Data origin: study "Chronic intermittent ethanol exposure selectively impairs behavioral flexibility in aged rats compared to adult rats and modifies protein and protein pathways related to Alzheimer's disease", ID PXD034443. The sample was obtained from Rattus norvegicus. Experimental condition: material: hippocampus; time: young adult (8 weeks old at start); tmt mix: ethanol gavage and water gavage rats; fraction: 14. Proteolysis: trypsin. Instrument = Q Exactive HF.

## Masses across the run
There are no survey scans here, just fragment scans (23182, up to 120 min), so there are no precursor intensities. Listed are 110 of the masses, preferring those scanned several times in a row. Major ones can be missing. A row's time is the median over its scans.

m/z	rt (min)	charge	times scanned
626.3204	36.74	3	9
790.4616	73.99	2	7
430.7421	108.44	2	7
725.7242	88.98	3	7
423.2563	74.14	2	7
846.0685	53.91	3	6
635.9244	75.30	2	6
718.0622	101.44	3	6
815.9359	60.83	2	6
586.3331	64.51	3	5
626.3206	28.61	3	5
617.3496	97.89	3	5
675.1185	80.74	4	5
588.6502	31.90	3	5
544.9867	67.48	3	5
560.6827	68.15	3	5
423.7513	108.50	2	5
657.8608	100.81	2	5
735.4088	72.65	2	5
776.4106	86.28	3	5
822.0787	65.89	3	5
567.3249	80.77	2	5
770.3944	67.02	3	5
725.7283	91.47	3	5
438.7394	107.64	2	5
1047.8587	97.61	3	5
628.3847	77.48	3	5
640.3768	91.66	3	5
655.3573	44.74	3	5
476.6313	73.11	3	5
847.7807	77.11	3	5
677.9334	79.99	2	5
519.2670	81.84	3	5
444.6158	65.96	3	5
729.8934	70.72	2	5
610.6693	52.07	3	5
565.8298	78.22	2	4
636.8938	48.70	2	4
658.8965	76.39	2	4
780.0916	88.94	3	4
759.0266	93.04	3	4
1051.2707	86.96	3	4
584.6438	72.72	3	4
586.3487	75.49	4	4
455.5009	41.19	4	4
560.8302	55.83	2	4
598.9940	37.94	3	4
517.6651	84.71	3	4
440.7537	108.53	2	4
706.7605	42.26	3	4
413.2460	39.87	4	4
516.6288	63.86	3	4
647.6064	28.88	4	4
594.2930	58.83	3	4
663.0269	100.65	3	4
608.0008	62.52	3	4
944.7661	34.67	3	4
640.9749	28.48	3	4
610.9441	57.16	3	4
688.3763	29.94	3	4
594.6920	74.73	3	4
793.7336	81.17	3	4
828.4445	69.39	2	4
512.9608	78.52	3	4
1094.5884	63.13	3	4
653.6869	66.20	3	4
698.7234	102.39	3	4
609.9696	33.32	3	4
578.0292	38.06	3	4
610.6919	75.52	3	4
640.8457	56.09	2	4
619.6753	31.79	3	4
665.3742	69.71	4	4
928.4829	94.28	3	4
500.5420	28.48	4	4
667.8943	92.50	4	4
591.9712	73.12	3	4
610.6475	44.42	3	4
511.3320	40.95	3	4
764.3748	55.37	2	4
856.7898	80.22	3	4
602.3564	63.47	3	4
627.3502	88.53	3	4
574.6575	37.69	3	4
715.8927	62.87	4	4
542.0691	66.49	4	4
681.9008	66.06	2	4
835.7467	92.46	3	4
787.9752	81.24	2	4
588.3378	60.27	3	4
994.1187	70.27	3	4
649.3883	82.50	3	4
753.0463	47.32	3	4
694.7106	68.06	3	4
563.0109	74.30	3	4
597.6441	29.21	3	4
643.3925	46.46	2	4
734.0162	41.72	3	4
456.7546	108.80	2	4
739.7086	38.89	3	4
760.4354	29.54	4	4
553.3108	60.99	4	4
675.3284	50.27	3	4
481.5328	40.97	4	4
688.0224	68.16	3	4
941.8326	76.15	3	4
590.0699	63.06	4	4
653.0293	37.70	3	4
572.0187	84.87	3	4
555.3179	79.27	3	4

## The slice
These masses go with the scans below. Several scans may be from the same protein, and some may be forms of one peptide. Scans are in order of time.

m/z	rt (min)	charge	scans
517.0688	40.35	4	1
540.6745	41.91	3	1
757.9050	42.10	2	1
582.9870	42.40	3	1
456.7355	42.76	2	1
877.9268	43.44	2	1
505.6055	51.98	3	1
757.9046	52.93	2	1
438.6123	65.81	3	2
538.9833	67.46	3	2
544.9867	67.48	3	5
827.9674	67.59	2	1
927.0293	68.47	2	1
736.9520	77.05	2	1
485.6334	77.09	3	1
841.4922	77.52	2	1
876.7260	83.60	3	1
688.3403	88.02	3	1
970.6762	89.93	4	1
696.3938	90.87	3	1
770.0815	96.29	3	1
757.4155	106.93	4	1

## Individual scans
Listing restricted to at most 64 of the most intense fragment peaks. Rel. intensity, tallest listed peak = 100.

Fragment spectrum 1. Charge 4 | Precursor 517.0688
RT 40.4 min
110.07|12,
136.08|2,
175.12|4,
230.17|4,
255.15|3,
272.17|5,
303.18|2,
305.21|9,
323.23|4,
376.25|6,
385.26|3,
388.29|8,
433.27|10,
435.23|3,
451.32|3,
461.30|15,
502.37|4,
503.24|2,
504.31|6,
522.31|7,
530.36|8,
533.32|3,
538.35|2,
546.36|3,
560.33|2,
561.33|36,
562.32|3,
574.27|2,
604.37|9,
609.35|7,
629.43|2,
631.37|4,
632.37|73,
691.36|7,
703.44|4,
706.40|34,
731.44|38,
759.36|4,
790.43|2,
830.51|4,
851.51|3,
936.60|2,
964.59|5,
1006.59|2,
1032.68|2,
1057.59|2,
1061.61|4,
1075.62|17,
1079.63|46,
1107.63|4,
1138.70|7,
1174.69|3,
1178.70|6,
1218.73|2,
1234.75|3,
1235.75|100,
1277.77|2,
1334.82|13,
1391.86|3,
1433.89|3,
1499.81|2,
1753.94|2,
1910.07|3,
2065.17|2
Peak assignments: H immonium (110.07), y1 (175.12), y2-17 (255.15), y2 (272.17), intact tag (305.21), b1 (376.25), y3 (385.26), b2 (433.27), int PSHL (435.23), int PK[+304.2071]-28 (502.37), b3 (504.31), y4 (522.31), int PK[+304.2071] (530.36), b4 (561.33), a5 (604.37), y5 (609.35), int VPK[+304.2071] (629.43), b5 (632.37), a6 (703.44), y6 (706.40), b6 (731.44), b7 (830.51), int PK[+304.2071]PSH (851.51), int PK[+304.2071]PSHL (964.59), y7 (1138.70), y8-17 (1218.73), y8 (1235.75), y9 (1334.82), y10 (1433.89)
Possible identities:
1. [+304.2071]-AGAGAVVPK[+304.2071]PSHLPR | secure

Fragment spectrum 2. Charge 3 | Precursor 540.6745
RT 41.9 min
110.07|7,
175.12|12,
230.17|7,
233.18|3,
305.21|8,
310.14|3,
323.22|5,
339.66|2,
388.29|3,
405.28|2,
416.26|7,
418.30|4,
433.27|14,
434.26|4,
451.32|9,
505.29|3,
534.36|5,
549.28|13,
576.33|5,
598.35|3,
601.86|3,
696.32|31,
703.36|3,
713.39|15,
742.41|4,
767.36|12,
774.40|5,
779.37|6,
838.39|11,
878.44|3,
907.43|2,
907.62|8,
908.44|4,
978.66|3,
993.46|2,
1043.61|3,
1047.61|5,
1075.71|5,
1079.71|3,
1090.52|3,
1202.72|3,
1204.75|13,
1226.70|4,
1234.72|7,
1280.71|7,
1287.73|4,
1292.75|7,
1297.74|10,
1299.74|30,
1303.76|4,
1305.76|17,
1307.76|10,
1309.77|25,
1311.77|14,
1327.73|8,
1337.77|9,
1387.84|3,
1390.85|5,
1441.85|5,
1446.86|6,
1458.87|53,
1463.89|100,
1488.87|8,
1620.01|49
Peak assignments: y1 (175.12), intact tag (305.21), y3 (416.26), b1 (418.30), y8(2+) (601.86), y6 (713.39), b3 (907.62), b5 (1075.71), y8 (1202.72), b6 (1204.75), prec (1620.01)
Possible identities:
1. [+304.2071]-LGK[+304.2071]PAELQR | probable

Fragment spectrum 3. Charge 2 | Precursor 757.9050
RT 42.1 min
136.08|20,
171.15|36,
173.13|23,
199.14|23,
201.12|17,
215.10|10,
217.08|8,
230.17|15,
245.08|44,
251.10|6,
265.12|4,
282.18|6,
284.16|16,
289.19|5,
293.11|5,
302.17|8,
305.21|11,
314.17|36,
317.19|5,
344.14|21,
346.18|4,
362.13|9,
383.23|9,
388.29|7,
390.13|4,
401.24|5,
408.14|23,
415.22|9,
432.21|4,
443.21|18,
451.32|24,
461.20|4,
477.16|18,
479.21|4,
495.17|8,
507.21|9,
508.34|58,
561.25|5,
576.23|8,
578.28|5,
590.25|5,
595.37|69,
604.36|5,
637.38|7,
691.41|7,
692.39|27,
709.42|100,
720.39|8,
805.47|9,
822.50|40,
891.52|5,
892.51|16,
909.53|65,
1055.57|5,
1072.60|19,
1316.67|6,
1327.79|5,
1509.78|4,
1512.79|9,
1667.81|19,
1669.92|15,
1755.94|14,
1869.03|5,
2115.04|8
Peak assignments: Y immonium (136.08), a2 (171.15), int SL-28 (173.13), b2 (199.14), int SL (201.12), int VD (215.10), int DE-28 (217.08), int DE (245.08), int YS (251.10), int EY-28 (265.12), int EY (293.11), intact tag (305.21), b3 (314.17), int VDE (344.14), int DEY-18 (390.13), int DEY (408.14), a4 (415.22), b4 (443.21), y1 (451.32), int DEYS (495.17), int VDEY (507.21), y2 (508.34), y3 (595.37), y4-18 (691.41), y4-17 (692.39), y4 (709.42), y5-17 (805.47), y5 (822.50), y6-18 (891.52), y6-17 (892.51), y6 (909.53), y7-17 (1055.57), y7 (1072.60), y9 (1316.67)
Possible identities:
1. VVDEYSLNSGK[+304.2071] | secure

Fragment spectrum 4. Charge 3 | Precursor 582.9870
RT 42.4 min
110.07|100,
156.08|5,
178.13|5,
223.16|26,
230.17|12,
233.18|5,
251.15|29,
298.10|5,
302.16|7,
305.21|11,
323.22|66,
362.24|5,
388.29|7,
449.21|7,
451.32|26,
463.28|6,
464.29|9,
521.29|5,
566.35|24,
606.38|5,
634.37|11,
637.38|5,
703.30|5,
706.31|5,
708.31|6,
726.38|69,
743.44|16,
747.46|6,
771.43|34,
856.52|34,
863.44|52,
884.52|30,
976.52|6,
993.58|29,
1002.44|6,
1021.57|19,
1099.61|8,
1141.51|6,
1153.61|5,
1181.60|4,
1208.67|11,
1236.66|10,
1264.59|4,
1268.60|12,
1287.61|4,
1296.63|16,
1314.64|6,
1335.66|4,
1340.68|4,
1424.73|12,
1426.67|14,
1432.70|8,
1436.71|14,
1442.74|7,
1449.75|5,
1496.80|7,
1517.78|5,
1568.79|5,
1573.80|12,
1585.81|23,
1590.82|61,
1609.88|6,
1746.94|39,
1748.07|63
Peak assignments: H immonium (110.07), intact tag (305.21), y1 (451.32), y2 (566.35), y3 (726.38), a4 (743.44), b4 (771.43), a5 (856.52), y4 (863.44), b5 (884.52), y5 (976.52), a6 (993.58), b6 (1021.57), a7 (1153.61), b7 (1181.60), b8 (1296.63), prec (1746.94)
Possible identities:
1. [+304.2071]-HLSELHC[+57.0215]DK[+304.2071] | secure

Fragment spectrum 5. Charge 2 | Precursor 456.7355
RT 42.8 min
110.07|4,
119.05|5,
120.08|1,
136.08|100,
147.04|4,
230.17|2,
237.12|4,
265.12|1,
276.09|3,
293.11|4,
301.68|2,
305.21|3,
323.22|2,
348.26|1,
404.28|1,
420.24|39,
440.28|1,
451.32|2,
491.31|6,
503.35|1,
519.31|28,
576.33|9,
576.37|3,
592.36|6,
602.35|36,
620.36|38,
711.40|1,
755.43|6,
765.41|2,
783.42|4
Peak assignments: none
Possible identities: unknown

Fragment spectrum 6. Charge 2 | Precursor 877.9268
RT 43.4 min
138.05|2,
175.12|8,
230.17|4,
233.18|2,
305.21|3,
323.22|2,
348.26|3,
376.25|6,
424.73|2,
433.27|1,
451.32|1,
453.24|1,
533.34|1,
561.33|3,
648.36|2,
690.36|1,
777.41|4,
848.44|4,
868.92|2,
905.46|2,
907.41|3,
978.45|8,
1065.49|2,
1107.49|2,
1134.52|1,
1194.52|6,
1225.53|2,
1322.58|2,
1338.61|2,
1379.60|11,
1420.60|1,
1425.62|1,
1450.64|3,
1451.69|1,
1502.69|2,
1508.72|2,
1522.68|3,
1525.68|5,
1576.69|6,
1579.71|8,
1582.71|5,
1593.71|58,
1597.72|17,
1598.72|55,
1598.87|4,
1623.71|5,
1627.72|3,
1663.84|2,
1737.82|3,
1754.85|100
Peak assignments: y1 (175.12), intact tag (305.21), a1 (348.26), b1 (376.25), b2 (433.27), a3 (533.34), b3 (561.33), b4 (648.36), y5 (690.36), b5 (777.41), b6 (848.44), prec-18(2+) (868.92), b7 (905.46), y7 (907.41), y8 (978.45), b8 (1065.49), y9 (1107.49), y10 (1194.52), b9 (1225.53), y11 (1322.58), b10 (1338.61), y12 (1379.60), b11 (1451.69), prec (1754.85)
Possible identities:
1. [+304.2071]-AGQSEAGC[+57.0215]C[+57.0215]LLER | secure

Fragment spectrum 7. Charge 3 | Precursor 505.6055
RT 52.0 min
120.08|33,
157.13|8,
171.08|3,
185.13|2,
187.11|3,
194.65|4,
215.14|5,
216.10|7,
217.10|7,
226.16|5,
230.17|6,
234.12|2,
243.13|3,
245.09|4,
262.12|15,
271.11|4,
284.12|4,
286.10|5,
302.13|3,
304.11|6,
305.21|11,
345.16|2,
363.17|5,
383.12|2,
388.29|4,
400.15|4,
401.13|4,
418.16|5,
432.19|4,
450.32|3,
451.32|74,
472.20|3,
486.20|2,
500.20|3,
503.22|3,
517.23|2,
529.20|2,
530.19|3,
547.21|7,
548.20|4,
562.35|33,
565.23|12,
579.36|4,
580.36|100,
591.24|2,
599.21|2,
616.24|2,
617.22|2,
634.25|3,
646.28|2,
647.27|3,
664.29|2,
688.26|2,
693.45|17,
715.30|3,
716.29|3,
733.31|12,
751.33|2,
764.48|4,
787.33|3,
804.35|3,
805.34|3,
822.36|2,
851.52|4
Peak assignments: F immonium (120.08), int AI-28 (157.13), int AI (185.13), int VS (187.11), int IE-28 (215.14), int NT (216.10), y1(2+) (226.16), a2 (234.12), int IE (243.13), b2-17 (245.09), b2 (262.12), int TSD-18 (286.10), int SDV (302.13), int TSD (304.11), intact tag (305.21), b3-18 (345.16), b3 (363.17), int NTSD (418.16), b4-18 (432.19), y1 (451.32), b5-18 (547.21), b5-17 (548.20), y2-18 (562.35), b5 (565.23), y2 (580.36), b6-18 (646.28), b6-17 (647.27), b6 (664.29), y3 (693.45), b7-18 (733.31), b7 (751.33), y4 (764.48), b8-18 (804.35), b8-17 (805.34), b8 (822.36), y5 (851.52)
Possible identities:
1. FNTSDVSAIEK[+304.2071] | secure

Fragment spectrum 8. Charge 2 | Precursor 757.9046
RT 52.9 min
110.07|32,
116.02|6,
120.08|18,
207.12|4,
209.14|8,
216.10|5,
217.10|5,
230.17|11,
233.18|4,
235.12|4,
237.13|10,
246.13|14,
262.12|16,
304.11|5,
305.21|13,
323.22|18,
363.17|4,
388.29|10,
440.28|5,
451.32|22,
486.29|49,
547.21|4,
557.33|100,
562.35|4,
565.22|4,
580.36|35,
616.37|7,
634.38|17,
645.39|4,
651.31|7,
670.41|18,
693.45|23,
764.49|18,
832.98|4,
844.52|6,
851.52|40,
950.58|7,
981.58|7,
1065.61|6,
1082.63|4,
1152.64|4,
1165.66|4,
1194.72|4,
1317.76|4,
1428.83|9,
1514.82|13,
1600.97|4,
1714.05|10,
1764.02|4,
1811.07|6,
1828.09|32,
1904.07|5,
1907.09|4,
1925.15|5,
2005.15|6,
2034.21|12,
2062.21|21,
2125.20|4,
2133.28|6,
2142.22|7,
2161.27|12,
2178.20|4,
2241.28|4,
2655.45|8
The same neutral mass as scan 7, at another charge. Recurring here: scan 7's b2, b3, b5, y1, y2, y3, y4 and y5.
Peak assignments: F immonium (120.08), b2 (262.12), int TSD (304.11), intact tag (305.21), b3 (363.17), y1 (451.32), b5-18 (547.21), y2-18 (562.35), b5 (565.22), y2 (580.36), y3 (693.45), y4 (764.49), y5 (851.52), y6 (950.58), y7 (1065.61), y8 (1152.64)
Possible identities:
1. FNTSDVSAIEK[+304.2071] | secure

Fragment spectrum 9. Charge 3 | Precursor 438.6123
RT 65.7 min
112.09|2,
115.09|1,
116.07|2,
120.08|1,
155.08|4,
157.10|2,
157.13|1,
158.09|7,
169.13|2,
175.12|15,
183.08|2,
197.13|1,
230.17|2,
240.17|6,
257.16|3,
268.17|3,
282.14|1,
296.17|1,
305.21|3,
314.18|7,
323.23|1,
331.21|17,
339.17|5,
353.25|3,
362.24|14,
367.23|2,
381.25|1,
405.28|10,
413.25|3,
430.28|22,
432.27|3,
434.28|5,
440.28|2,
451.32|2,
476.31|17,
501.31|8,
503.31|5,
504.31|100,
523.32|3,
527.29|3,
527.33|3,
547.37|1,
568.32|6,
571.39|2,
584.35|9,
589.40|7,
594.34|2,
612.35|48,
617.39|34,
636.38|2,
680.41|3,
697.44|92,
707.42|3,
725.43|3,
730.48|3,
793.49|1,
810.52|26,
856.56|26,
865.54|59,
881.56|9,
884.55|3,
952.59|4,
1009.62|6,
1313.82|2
Peak assignments: R-17 immonium (112.09), int T[-18.0106]A (155.08), int VG (157.10), y1-17 (158.09), int IT[-18.0106]-28 (169.13), y1 (175.12), int IT[-18.0106] (197.13), y2-17 (257.16), int IT[-18.0106]A (268.17), intact tag (305.21), y3-17 (314.18), y3 (331.21), b1 (362.24), int IT[-18.0106]AV (367.23), int ALIT[-18.0106] (381.25), a2 (405.28), y4-17 (413.25), y4 (430.28), a3 (476.31), y5 (501.31), b3 (504.31), y6 (584.35), a4 (589.40), b4 (617.39), y7-17 (680.41), y7 (697.44), b5 (730.48), y8-17 (793.49), y8 (810.52), a7 (856.56), y9 (881.56), b7 (884.55), y10 (952.59), prec (1313.82)
Possible identities:
1. [+304.2071]-GAALIT[-18.0106]AVGVR | probable

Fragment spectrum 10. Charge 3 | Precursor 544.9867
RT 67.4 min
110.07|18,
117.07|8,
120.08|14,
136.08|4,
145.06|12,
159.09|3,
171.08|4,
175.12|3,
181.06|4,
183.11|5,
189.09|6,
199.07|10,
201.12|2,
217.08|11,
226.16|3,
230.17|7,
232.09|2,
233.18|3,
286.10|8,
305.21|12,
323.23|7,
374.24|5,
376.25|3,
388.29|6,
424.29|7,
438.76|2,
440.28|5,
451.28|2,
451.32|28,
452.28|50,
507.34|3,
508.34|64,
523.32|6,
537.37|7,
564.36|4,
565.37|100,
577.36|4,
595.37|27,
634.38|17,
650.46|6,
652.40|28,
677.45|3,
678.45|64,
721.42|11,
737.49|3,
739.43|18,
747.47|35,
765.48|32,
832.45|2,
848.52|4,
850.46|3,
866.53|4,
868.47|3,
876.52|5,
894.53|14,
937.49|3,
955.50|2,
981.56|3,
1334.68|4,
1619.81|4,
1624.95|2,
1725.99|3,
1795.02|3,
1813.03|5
Peak assignments: int SG-28 (117.07), F immonium (120.08), int SG (145.06), int LS-18 (183.11), int SE-28 (189.09), int SE-18 (199.07), int LS (201.12), int SE (217.08), y1(2+) (226.16), int SGS (232.09), intact tag (305.21), a1 (424.29), y1 (451.32), b1 (452.28), y2 (508.34), a2 (537.37), b2 (565.37), y3-18 (577.36), y3 (595.37), y4-18 (634.38), a3 (650.46), y4 (652.40), b3 (678.45), y5-18 (721.42), a4 (737.49), y5 (739.43), b4-18 (747.47), b4 (765.48), y6-18 (850.46), a5 (866.53), y6 (868.47), b5-18 (876.52), b5 (894.53), y7-18 (937.49), y7 (955.50), b6 (981.56)
Possible identities:
1. [+304.2071]-FLLSESGSGK[+304.2071] | secure

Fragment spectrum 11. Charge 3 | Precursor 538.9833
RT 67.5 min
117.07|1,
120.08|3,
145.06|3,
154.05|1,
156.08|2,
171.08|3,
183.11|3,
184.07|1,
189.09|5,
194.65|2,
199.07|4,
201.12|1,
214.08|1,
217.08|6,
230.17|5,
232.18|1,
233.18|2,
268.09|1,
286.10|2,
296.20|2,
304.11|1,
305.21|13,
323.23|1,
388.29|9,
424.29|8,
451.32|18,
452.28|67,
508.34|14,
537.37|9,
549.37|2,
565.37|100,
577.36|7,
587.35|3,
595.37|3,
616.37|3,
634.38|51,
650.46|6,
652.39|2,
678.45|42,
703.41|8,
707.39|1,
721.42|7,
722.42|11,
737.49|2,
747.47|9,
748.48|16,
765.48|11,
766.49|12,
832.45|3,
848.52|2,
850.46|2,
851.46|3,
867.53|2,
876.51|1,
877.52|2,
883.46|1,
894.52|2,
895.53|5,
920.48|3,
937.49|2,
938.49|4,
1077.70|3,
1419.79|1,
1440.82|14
Peak assignments: none
Possible identities: unidentified

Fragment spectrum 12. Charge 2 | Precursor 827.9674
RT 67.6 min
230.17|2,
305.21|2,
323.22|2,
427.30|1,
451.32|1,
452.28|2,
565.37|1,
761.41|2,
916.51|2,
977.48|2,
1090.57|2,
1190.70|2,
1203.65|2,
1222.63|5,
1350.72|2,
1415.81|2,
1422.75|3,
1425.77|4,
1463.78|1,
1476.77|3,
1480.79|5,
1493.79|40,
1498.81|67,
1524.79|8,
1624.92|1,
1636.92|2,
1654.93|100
Peak assignments: intact tag (305.21), y1 (451.32), b1 (452.28), b2 (565.37), b5 (916.51), y7 (977.48), y8 (1090.57), y9 (1203.65), prec (1654.93)
Possible identities:
1. [+304.2071]-FLLSESGSGK[+304.2071] with a sodium ion in place of a proton (+21.982 Da); the site is not settled | uncertain

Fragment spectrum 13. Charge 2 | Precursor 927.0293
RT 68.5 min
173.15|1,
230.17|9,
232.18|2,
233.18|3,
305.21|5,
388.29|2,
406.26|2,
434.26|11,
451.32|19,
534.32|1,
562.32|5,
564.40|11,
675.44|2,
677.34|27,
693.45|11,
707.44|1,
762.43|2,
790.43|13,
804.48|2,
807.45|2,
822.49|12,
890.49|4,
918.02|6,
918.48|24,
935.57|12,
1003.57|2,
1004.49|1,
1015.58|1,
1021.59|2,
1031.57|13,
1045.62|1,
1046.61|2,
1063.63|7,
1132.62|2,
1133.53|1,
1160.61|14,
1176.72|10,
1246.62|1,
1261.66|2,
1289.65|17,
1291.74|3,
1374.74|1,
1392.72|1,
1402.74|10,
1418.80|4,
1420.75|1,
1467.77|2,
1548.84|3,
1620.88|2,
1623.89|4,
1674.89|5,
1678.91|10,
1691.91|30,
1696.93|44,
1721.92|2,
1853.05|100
Peak assignments: intact tag (305.21), a1 (406.26), b1 (434.26), y1 (451.32), a2 (534.32), b2 (562.32), y2 (564.40), y3-18 (675.44), b3 (677.34), y3 (693.45), a4 (762.43), b4 (790.43), y4-18 (804.48), y4 (822.49), a5 (890.49), prec-18(2+) (918.02), b5 (918.48), y5 (935.57), a6 (1003.57), b6 (1031.57), y6-18 (1045.62), y6-17 (1046.61), y6 (1063.63), a7 (1132.62), b7 (1160.61), y7 (1176.72), a8 (1261.66), b8 (1289.65), y8 (1291.74), a9 (1374.74), b9 (1402.74), prec (1853.05)
Possible identities:
1. [+304.2071]-EQDLQLEELK[+304.2071] | secure

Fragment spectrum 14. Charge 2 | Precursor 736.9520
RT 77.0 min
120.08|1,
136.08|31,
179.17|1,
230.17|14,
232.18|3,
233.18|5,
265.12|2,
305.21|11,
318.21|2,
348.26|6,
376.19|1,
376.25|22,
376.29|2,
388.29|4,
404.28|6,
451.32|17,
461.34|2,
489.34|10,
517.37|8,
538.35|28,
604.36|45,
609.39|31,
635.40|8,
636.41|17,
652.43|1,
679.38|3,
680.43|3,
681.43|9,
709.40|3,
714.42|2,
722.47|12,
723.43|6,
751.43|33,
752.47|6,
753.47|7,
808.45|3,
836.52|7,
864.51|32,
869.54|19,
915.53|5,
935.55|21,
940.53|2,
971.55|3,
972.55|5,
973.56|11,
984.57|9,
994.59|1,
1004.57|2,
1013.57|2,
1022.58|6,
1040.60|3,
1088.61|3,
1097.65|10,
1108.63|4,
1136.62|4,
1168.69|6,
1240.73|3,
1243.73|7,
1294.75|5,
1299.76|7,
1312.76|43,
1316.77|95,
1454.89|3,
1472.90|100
Peak assignments: F immonium (120.08), intact tag (305.21), a1 (348.26), int LDF (376.19), b1 (376.25), y1 (451.32), a2 (461.34), b2 (489.34), y2 (538.35), b3 (604.36), y3 (609.39), y4 (722.47), a4 (723.43), b4 (751.43), a5 (836.52), b5 (864.51), y5 (869.54), b6 (935.55), y6 (984.57), a7 (994.59), b7-18 (1004.57), b7 (1022.58), y7 (1097.65), prec (1472.90)
Possible identities:
1. [+304.2071]-ALDFIASK[+304.2071] | secure

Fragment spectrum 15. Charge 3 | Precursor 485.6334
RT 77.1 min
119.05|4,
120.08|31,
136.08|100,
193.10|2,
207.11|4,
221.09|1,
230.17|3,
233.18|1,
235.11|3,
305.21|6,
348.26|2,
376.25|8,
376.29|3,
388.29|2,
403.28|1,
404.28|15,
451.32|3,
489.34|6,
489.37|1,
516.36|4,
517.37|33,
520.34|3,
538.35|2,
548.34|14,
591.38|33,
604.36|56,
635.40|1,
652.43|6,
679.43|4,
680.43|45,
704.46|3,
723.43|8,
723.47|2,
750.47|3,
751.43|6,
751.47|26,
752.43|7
Compared with scan 14, this peptide measures about 18.01 Da lighter. Shared peaks include that scan's b1, b2, b3, b4 and y1. Shifted by that mass: that scan's y2 to 520.34, y3 to 591.38, y4 to 704.46.
Peak assignments: F immonium (120.08), intact tag (305.21), a1 (348.26), b1 (376.25), y1 (451.32), b2 (489.34), y2 (520.34), y3 (591.38), b3 (604.36), y4 (704.46), a4 (723.43), b4 (751.43)
Possible identities:
1. [+304.2071]-ALDFIAS[-18.0106]K[+304.2071] | favoured

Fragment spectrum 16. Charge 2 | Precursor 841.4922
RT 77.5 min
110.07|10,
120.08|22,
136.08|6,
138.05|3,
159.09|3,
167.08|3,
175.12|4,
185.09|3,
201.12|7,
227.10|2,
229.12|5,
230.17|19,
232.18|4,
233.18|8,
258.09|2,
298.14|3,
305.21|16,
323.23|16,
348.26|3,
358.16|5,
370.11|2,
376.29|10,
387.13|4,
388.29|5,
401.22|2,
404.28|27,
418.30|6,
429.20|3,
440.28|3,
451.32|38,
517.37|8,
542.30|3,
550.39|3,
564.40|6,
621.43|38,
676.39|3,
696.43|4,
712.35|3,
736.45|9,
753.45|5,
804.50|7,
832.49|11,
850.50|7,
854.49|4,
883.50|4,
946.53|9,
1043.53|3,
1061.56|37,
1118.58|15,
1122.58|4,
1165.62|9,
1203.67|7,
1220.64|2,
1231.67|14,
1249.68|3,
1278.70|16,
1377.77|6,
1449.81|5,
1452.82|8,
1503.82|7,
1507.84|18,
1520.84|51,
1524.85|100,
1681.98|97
Peak assignments: F immonium (120.08), intact tag (305.21), a1 (376.29), b1 (404.28), y1 (451.32), b2 (517.37), y2 (564.40), y3 (621.43), y4 (736.45), a5 (804.50), b5 (832.49), y5 (850.50), b6 (946.53), b7 (1061.56), b8 (1118.58), y8 (1165.62), a9 (1203.67), b9 (1231.67), y9 (1278.70), prec (1681.98)
Possible identities:
1. [+304.2071]-VIN[-17.0265]AFNDGLK[+304.2071] | favoured

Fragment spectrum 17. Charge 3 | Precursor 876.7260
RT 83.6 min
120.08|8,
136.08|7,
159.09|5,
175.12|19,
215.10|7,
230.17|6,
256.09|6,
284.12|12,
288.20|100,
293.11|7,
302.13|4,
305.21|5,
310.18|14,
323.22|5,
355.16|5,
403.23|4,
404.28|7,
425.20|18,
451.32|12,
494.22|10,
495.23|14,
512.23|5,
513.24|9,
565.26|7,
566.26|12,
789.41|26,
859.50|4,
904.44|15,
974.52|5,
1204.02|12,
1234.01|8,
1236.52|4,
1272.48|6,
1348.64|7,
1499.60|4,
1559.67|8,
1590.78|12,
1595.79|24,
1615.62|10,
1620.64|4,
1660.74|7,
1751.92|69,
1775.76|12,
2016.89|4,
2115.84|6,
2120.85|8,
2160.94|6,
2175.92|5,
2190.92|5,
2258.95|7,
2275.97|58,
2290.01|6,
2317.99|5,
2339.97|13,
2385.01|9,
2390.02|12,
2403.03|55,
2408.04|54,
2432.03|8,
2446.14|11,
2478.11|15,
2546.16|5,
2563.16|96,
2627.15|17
Peak assignments: F immonium (120.08), W immonium (159.09), y1 (175.12), y2 (288.20), intact tag (305.21), y3 (403.23), y7 (789.41), y8 (904.44), b12-64 (1660.74), b13-64 (1775.76), y18 (2016.89)
Possible identities:
1. [+304.2071]-M[+15.9949]C[+57.0215]INTEWGAFGDDGSLEDIR plus a sodium ion in place of a proton (+21.982 Da), site not determined | uncertain

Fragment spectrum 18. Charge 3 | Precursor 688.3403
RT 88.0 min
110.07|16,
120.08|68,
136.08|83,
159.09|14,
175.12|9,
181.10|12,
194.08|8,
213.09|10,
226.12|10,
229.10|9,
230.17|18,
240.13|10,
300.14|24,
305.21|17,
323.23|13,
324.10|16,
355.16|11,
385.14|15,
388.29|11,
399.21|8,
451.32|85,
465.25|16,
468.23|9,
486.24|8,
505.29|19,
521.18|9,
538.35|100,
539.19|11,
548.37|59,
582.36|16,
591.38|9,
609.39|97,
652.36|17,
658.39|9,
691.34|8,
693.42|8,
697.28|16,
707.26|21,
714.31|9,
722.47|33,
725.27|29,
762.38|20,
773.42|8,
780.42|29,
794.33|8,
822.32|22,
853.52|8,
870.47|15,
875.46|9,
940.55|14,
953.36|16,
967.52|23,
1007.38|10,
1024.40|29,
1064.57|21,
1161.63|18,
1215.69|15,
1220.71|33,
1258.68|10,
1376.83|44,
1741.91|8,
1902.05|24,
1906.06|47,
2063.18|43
Peak assignments: Y immonium (136.08), W immonium (159.09), int PM (229.10), int PMA (300.14), intact tag (305.21), b2 (324.10), int PMAV (399.21), y1 (451.32), int PMAVS (486.24), b4-18 (521.18), y2 (538.35), b4 (539.19), y3-18 (591.38), y3 (609.39), a5 (697.28), b5-18 (707.26), y4 (722.47), b5 (725.27), a6 (794.33), b6 (822.32), y5 (853.52), y13(2+) (870.47), y6 (940.55), b7 (953.36), b8-17 (1007.38), b8 (1024.40)
Possible identities:
1. YC[+57.0215]NTWPMAVSMLASK[+304.2071] | secure

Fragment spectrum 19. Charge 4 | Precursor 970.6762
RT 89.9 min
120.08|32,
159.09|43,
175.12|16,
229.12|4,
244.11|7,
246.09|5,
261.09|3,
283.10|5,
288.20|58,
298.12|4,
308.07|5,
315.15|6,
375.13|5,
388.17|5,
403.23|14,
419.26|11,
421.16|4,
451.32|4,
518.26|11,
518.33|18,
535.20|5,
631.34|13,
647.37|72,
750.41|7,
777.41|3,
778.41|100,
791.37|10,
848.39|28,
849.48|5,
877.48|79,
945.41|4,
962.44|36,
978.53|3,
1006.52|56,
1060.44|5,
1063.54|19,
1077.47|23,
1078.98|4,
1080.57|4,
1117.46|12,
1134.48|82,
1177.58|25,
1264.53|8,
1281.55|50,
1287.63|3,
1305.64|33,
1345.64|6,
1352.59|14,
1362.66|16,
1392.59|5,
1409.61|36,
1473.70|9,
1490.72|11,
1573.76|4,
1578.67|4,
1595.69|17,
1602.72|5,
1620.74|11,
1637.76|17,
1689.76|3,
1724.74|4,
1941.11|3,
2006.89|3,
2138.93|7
Peak assignments: F immonium (120.08), W immonium (159.09), y1 (175.12), int VE (229.12), int WG (244.11), int NM (246.09), int EM (261.09), y2 (288.20), int M[+15.9949]C[+57.0215] (308.07), int WGA (315.15), int NME (375.13), int C[+57.0215]IN (388.17), y3 (403.23), b1 (419.26), int M[+15.9949]C[+57.0215]I (421.16), y4 (518.26), b2 (518.33), int M[+15.9949]C[+57.0215]IN (535.20), y5 (631.34), b3 (647.37), a4 (750.41), b4 (778.41), y6 (791.37), y7 (848.39), a5 (849.48), b5 (877.48), y8-17 (945.41), y8 (962.44), a6 (978.53), b6 (1006.52), y9-17 (1060.44), b7 (1063.54), y9 (1077.47), y10-17 (1117.46), y10 (1134.48), b8 (1177.58), y11-17 (1264.53), y11 (1281.55), b9-18 (1287.63), b9 (1305.64), b10-17 (1345.64), y12 (1352.59), b10 (1362.66), y13-17 (1392.59), y13 (1409.61), b11-17 (1473.70), b11 (1490.72), b12-64 (1573.76), y14-17 (1578.67), y14 (1595.69), b12-17 (1620.74), b12 (1637.76), y15 (1724.74), b15-18 (2006.89), b16-17 (2138.93)
Possible identities:
1. [+304.2071]-NVEMVEGNQGQM[+15.9949]C[+57.0215]INMEWGAFGDNGC[+57.0215]LDDIR | probable
2. [+304.2071]-NVEMVEGNQGQMC[+57.0215]INM[+15.9949]EWGAFGDNGC[+57.0215]LDDIR | outside chance

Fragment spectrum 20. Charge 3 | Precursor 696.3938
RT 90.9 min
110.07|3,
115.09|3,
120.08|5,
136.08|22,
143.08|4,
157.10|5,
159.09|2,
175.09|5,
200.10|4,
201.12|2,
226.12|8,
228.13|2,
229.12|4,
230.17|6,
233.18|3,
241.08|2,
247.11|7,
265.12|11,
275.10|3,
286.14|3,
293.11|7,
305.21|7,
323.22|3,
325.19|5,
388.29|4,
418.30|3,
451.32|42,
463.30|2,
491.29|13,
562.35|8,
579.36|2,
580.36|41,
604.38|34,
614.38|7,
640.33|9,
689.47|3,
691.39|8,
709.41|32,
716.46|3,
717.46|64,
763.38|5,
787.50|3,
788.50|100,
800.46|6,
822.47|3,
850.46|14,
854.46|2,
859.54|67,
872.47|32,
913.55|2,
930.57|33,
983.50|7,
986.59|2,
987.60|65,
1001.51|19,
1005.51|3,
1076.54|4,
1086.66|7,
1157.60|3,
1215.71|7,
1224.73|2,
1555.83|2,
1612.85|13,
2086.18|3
Peak assignments: int AA-28 (115.09), Y immonium (136.08), int AA (143.08), int GV (157.10), W immonium (159.09), int AAG (200.10), int VE-28 (201.12), int AGV (228.13), int VE (229.12), int EY-28 (265.12), int EY-18 (275.10), int GVE (286.14), int EY (293.11), intact tag (305.21), y1 (451.32), a1 (463.30), b1 (491.29), y2-18 (562.35), y2 (580.36), b2 (604.38), a3 (689.47), y3-18 (691.39), y3 (709.41), b3 (717.46), b4 (788.50), y4-18 (854.46), b5 (859.54), y4 (872.47), b6 (930.57), y5-18 (983.50), b7 (987.60), y5 (1001.51), b8 (1086.66), y7 (1157.60), b9 (1215.71)
Possible identities:
1. [+304.2071]-WLLAAAGVEYEEK[+304.2071] | secure

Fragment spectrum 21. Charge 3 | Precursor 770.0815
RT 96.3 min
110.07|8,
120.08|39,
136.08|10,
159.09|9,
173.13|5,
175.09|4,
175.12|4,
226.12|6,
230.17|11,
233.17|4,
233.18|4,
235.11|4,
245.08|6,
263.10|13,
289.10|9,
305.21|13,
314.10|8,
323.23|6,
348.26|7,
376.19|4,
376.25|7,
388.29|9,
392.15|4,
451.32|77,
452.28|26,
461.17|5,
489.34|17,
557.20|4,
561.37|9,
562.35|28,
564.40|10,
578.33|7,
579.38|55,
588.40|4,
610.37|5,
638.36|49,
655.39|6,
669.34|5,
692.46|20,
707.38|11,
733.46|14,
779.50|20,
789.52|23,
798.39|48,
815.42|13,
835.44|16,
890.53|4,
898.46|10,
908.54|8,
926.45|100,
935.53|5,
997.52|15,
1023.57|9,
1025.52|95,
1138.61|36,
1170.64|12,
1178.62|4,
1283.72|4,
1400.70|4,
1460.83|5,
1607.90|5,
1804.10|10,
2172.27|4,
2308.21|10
Peak assignments: F immonium (120.08), W immonium (159.09), int FD-28 (235.11), int DE (245.08), int FD (263.10), int C[+57.0215]Q (289.10), intact tag (305.21), int IFD (376.19), int FDE (392.15), y1 (451.32), b1 (452.28), y2-18 (561.37), y2-17 (562.35), y2 (579.38), a2 (610.37), b2 (638.36), y3 (692.46), y4 (779.50), b3 (798.39), y5-18 (890.53), a4 (898.46), y5 (908.54), b4 (926.45), a5 (997.52), y6 (1023.57), b5 (1025.52), b6 (1138.61), y7 (1170.64), y8 (1283.72), b8 (1400.70)
Possible identities:
1. [+304.2071]-FWC[+57.0215]QVIFDESLQK[+304.2071] | secure

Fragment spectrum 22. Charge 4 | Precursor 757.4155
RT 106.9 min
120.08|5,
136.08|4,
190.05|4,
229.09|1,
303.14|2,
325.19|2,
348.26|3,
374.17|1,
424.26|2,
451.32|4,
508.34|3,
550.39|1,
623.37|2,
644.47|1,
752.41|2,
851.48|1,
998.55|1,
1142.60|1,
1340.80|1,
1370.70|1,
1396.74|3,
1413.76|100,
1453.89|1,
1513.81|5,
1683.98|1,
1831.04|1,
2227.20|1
Peak assignments: F immonium (120.08), Y immonium (136.08), b1 (190.05), b2 (303.14), b3 (374.17), y1 (451.32), y2 (550.39), y6 (1340.80), y7 (1453.89), y9 (1683.98), y10 (1831.04)
Possible identities:
1. [+42.0106]-M[+15.9949]IAAQLLAYYFTELK[+304.2071]DDQVK[+304.2071] | probable

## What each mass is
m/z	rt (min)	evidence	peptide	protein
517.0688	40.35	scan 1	[+304.2071]-AGAGAVVPK[+304.2071]PSHLPR	Ndufs7
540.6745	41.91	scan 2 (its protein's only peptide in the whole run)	[+304.2071]-LGK[+304.2071]PAELQR	Mib2 (rests on one peptide)
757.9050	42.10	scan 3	VVDEYSLNSGK[+304.2071]	Hk1
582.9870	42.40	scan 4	[+304.2071]-HLSELHC[+57.0215]DK[+304.2071]	Hbb (or a close relative)
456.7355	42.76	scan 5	unassigned	-
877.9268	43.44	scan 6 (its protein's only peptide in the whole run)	[+304.2071]-AGQSEAGC[+57.0215]C[+57.0215]LLER	Klhl26 (rests on one peptide)
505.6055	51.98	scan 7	FNTSDVSAIEK[+304.2071]	Hk1
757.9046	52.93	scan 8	FNTSDVSAIEK[+304.2071]	Hk1
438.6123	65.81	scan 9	[+304.2071]-GAALIT[-18.0106]AVGVR	Hk1
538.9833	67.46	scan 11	unassigned	-
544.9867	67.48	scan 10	[+304.2071]-FLLSESGSGK[+304.2071]	a variant or close relative of Hk1
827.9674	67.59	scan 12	[+304.2071]-FLLSESGSGK[+304.2071] with a sodium ion in place of a proton (+21.982 Da) (unlocalised) (only a guess)	a variant or close relative of Hk1, if the peptide is right
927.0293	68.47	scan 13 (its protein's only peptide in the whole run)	[+304.2071]-EQDLQLEELK[+304.2071]	Uso1 (rests on one peptide)
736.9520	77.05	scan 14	[+304.2071]-ALDFIASK[+304.2071]	Actn1 (or a close relative)
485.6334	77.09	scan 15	[+304.2071]-ALDFIAS[-18.0106]K[+304.2071] (uncertain)	Actn1 (or a close relative), if the peptide is right
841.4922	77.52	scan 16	[+304.2071]-VIN[-17.0265]AFNDGLK[+304.2071] (uncertain)	Hbb (or a close relative), if the peptide is right
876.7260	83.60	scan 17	[+304.2071]-M[+15.9949]C[+57.0215]INTEWGAFGDDGSLEDIR and a sodium ion in place of a proton (+21.982 Da), position not fixed by the fragments (only a guess)	Hk1, if the peptide is right
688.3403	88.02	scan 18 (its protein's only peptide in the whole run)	YC[+57.0215]NTWPMAVSMLASK[+304.2071]	Sord (rests on one peptide)
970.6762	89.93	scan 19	[+304.2071]-NVEMVEGNQGQM[+15.9949]C[+57.0215]INMEWGAFGDNGC[+57.0215]LDDIR (site uncertain)	Hk1
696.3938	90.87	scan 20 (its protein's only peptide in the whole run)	[+304.2071]-WLLAAAGVEYEEK[+304.2071]	Gsta6 (rests on one peptide)
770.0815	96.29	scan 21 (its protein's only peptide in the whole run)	[+304.2071]-FWC[+57.0215]QVIFDESLQK[+304.2071]	Ascc2 (rests on one peptide)
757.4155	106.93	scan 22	[+42.0106]-M[+15.9949]IAAQLLAYYFTELK[+304.2071]DDQVK[+304.2071]	Hk1

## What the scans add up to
- Scans 3, 7, 8, 9, 10, 19 and 22: 6 peptides of Hexokinase-1 (Hk1, P05708) or of its close relatives. Scans 12 and 17 may belong here too.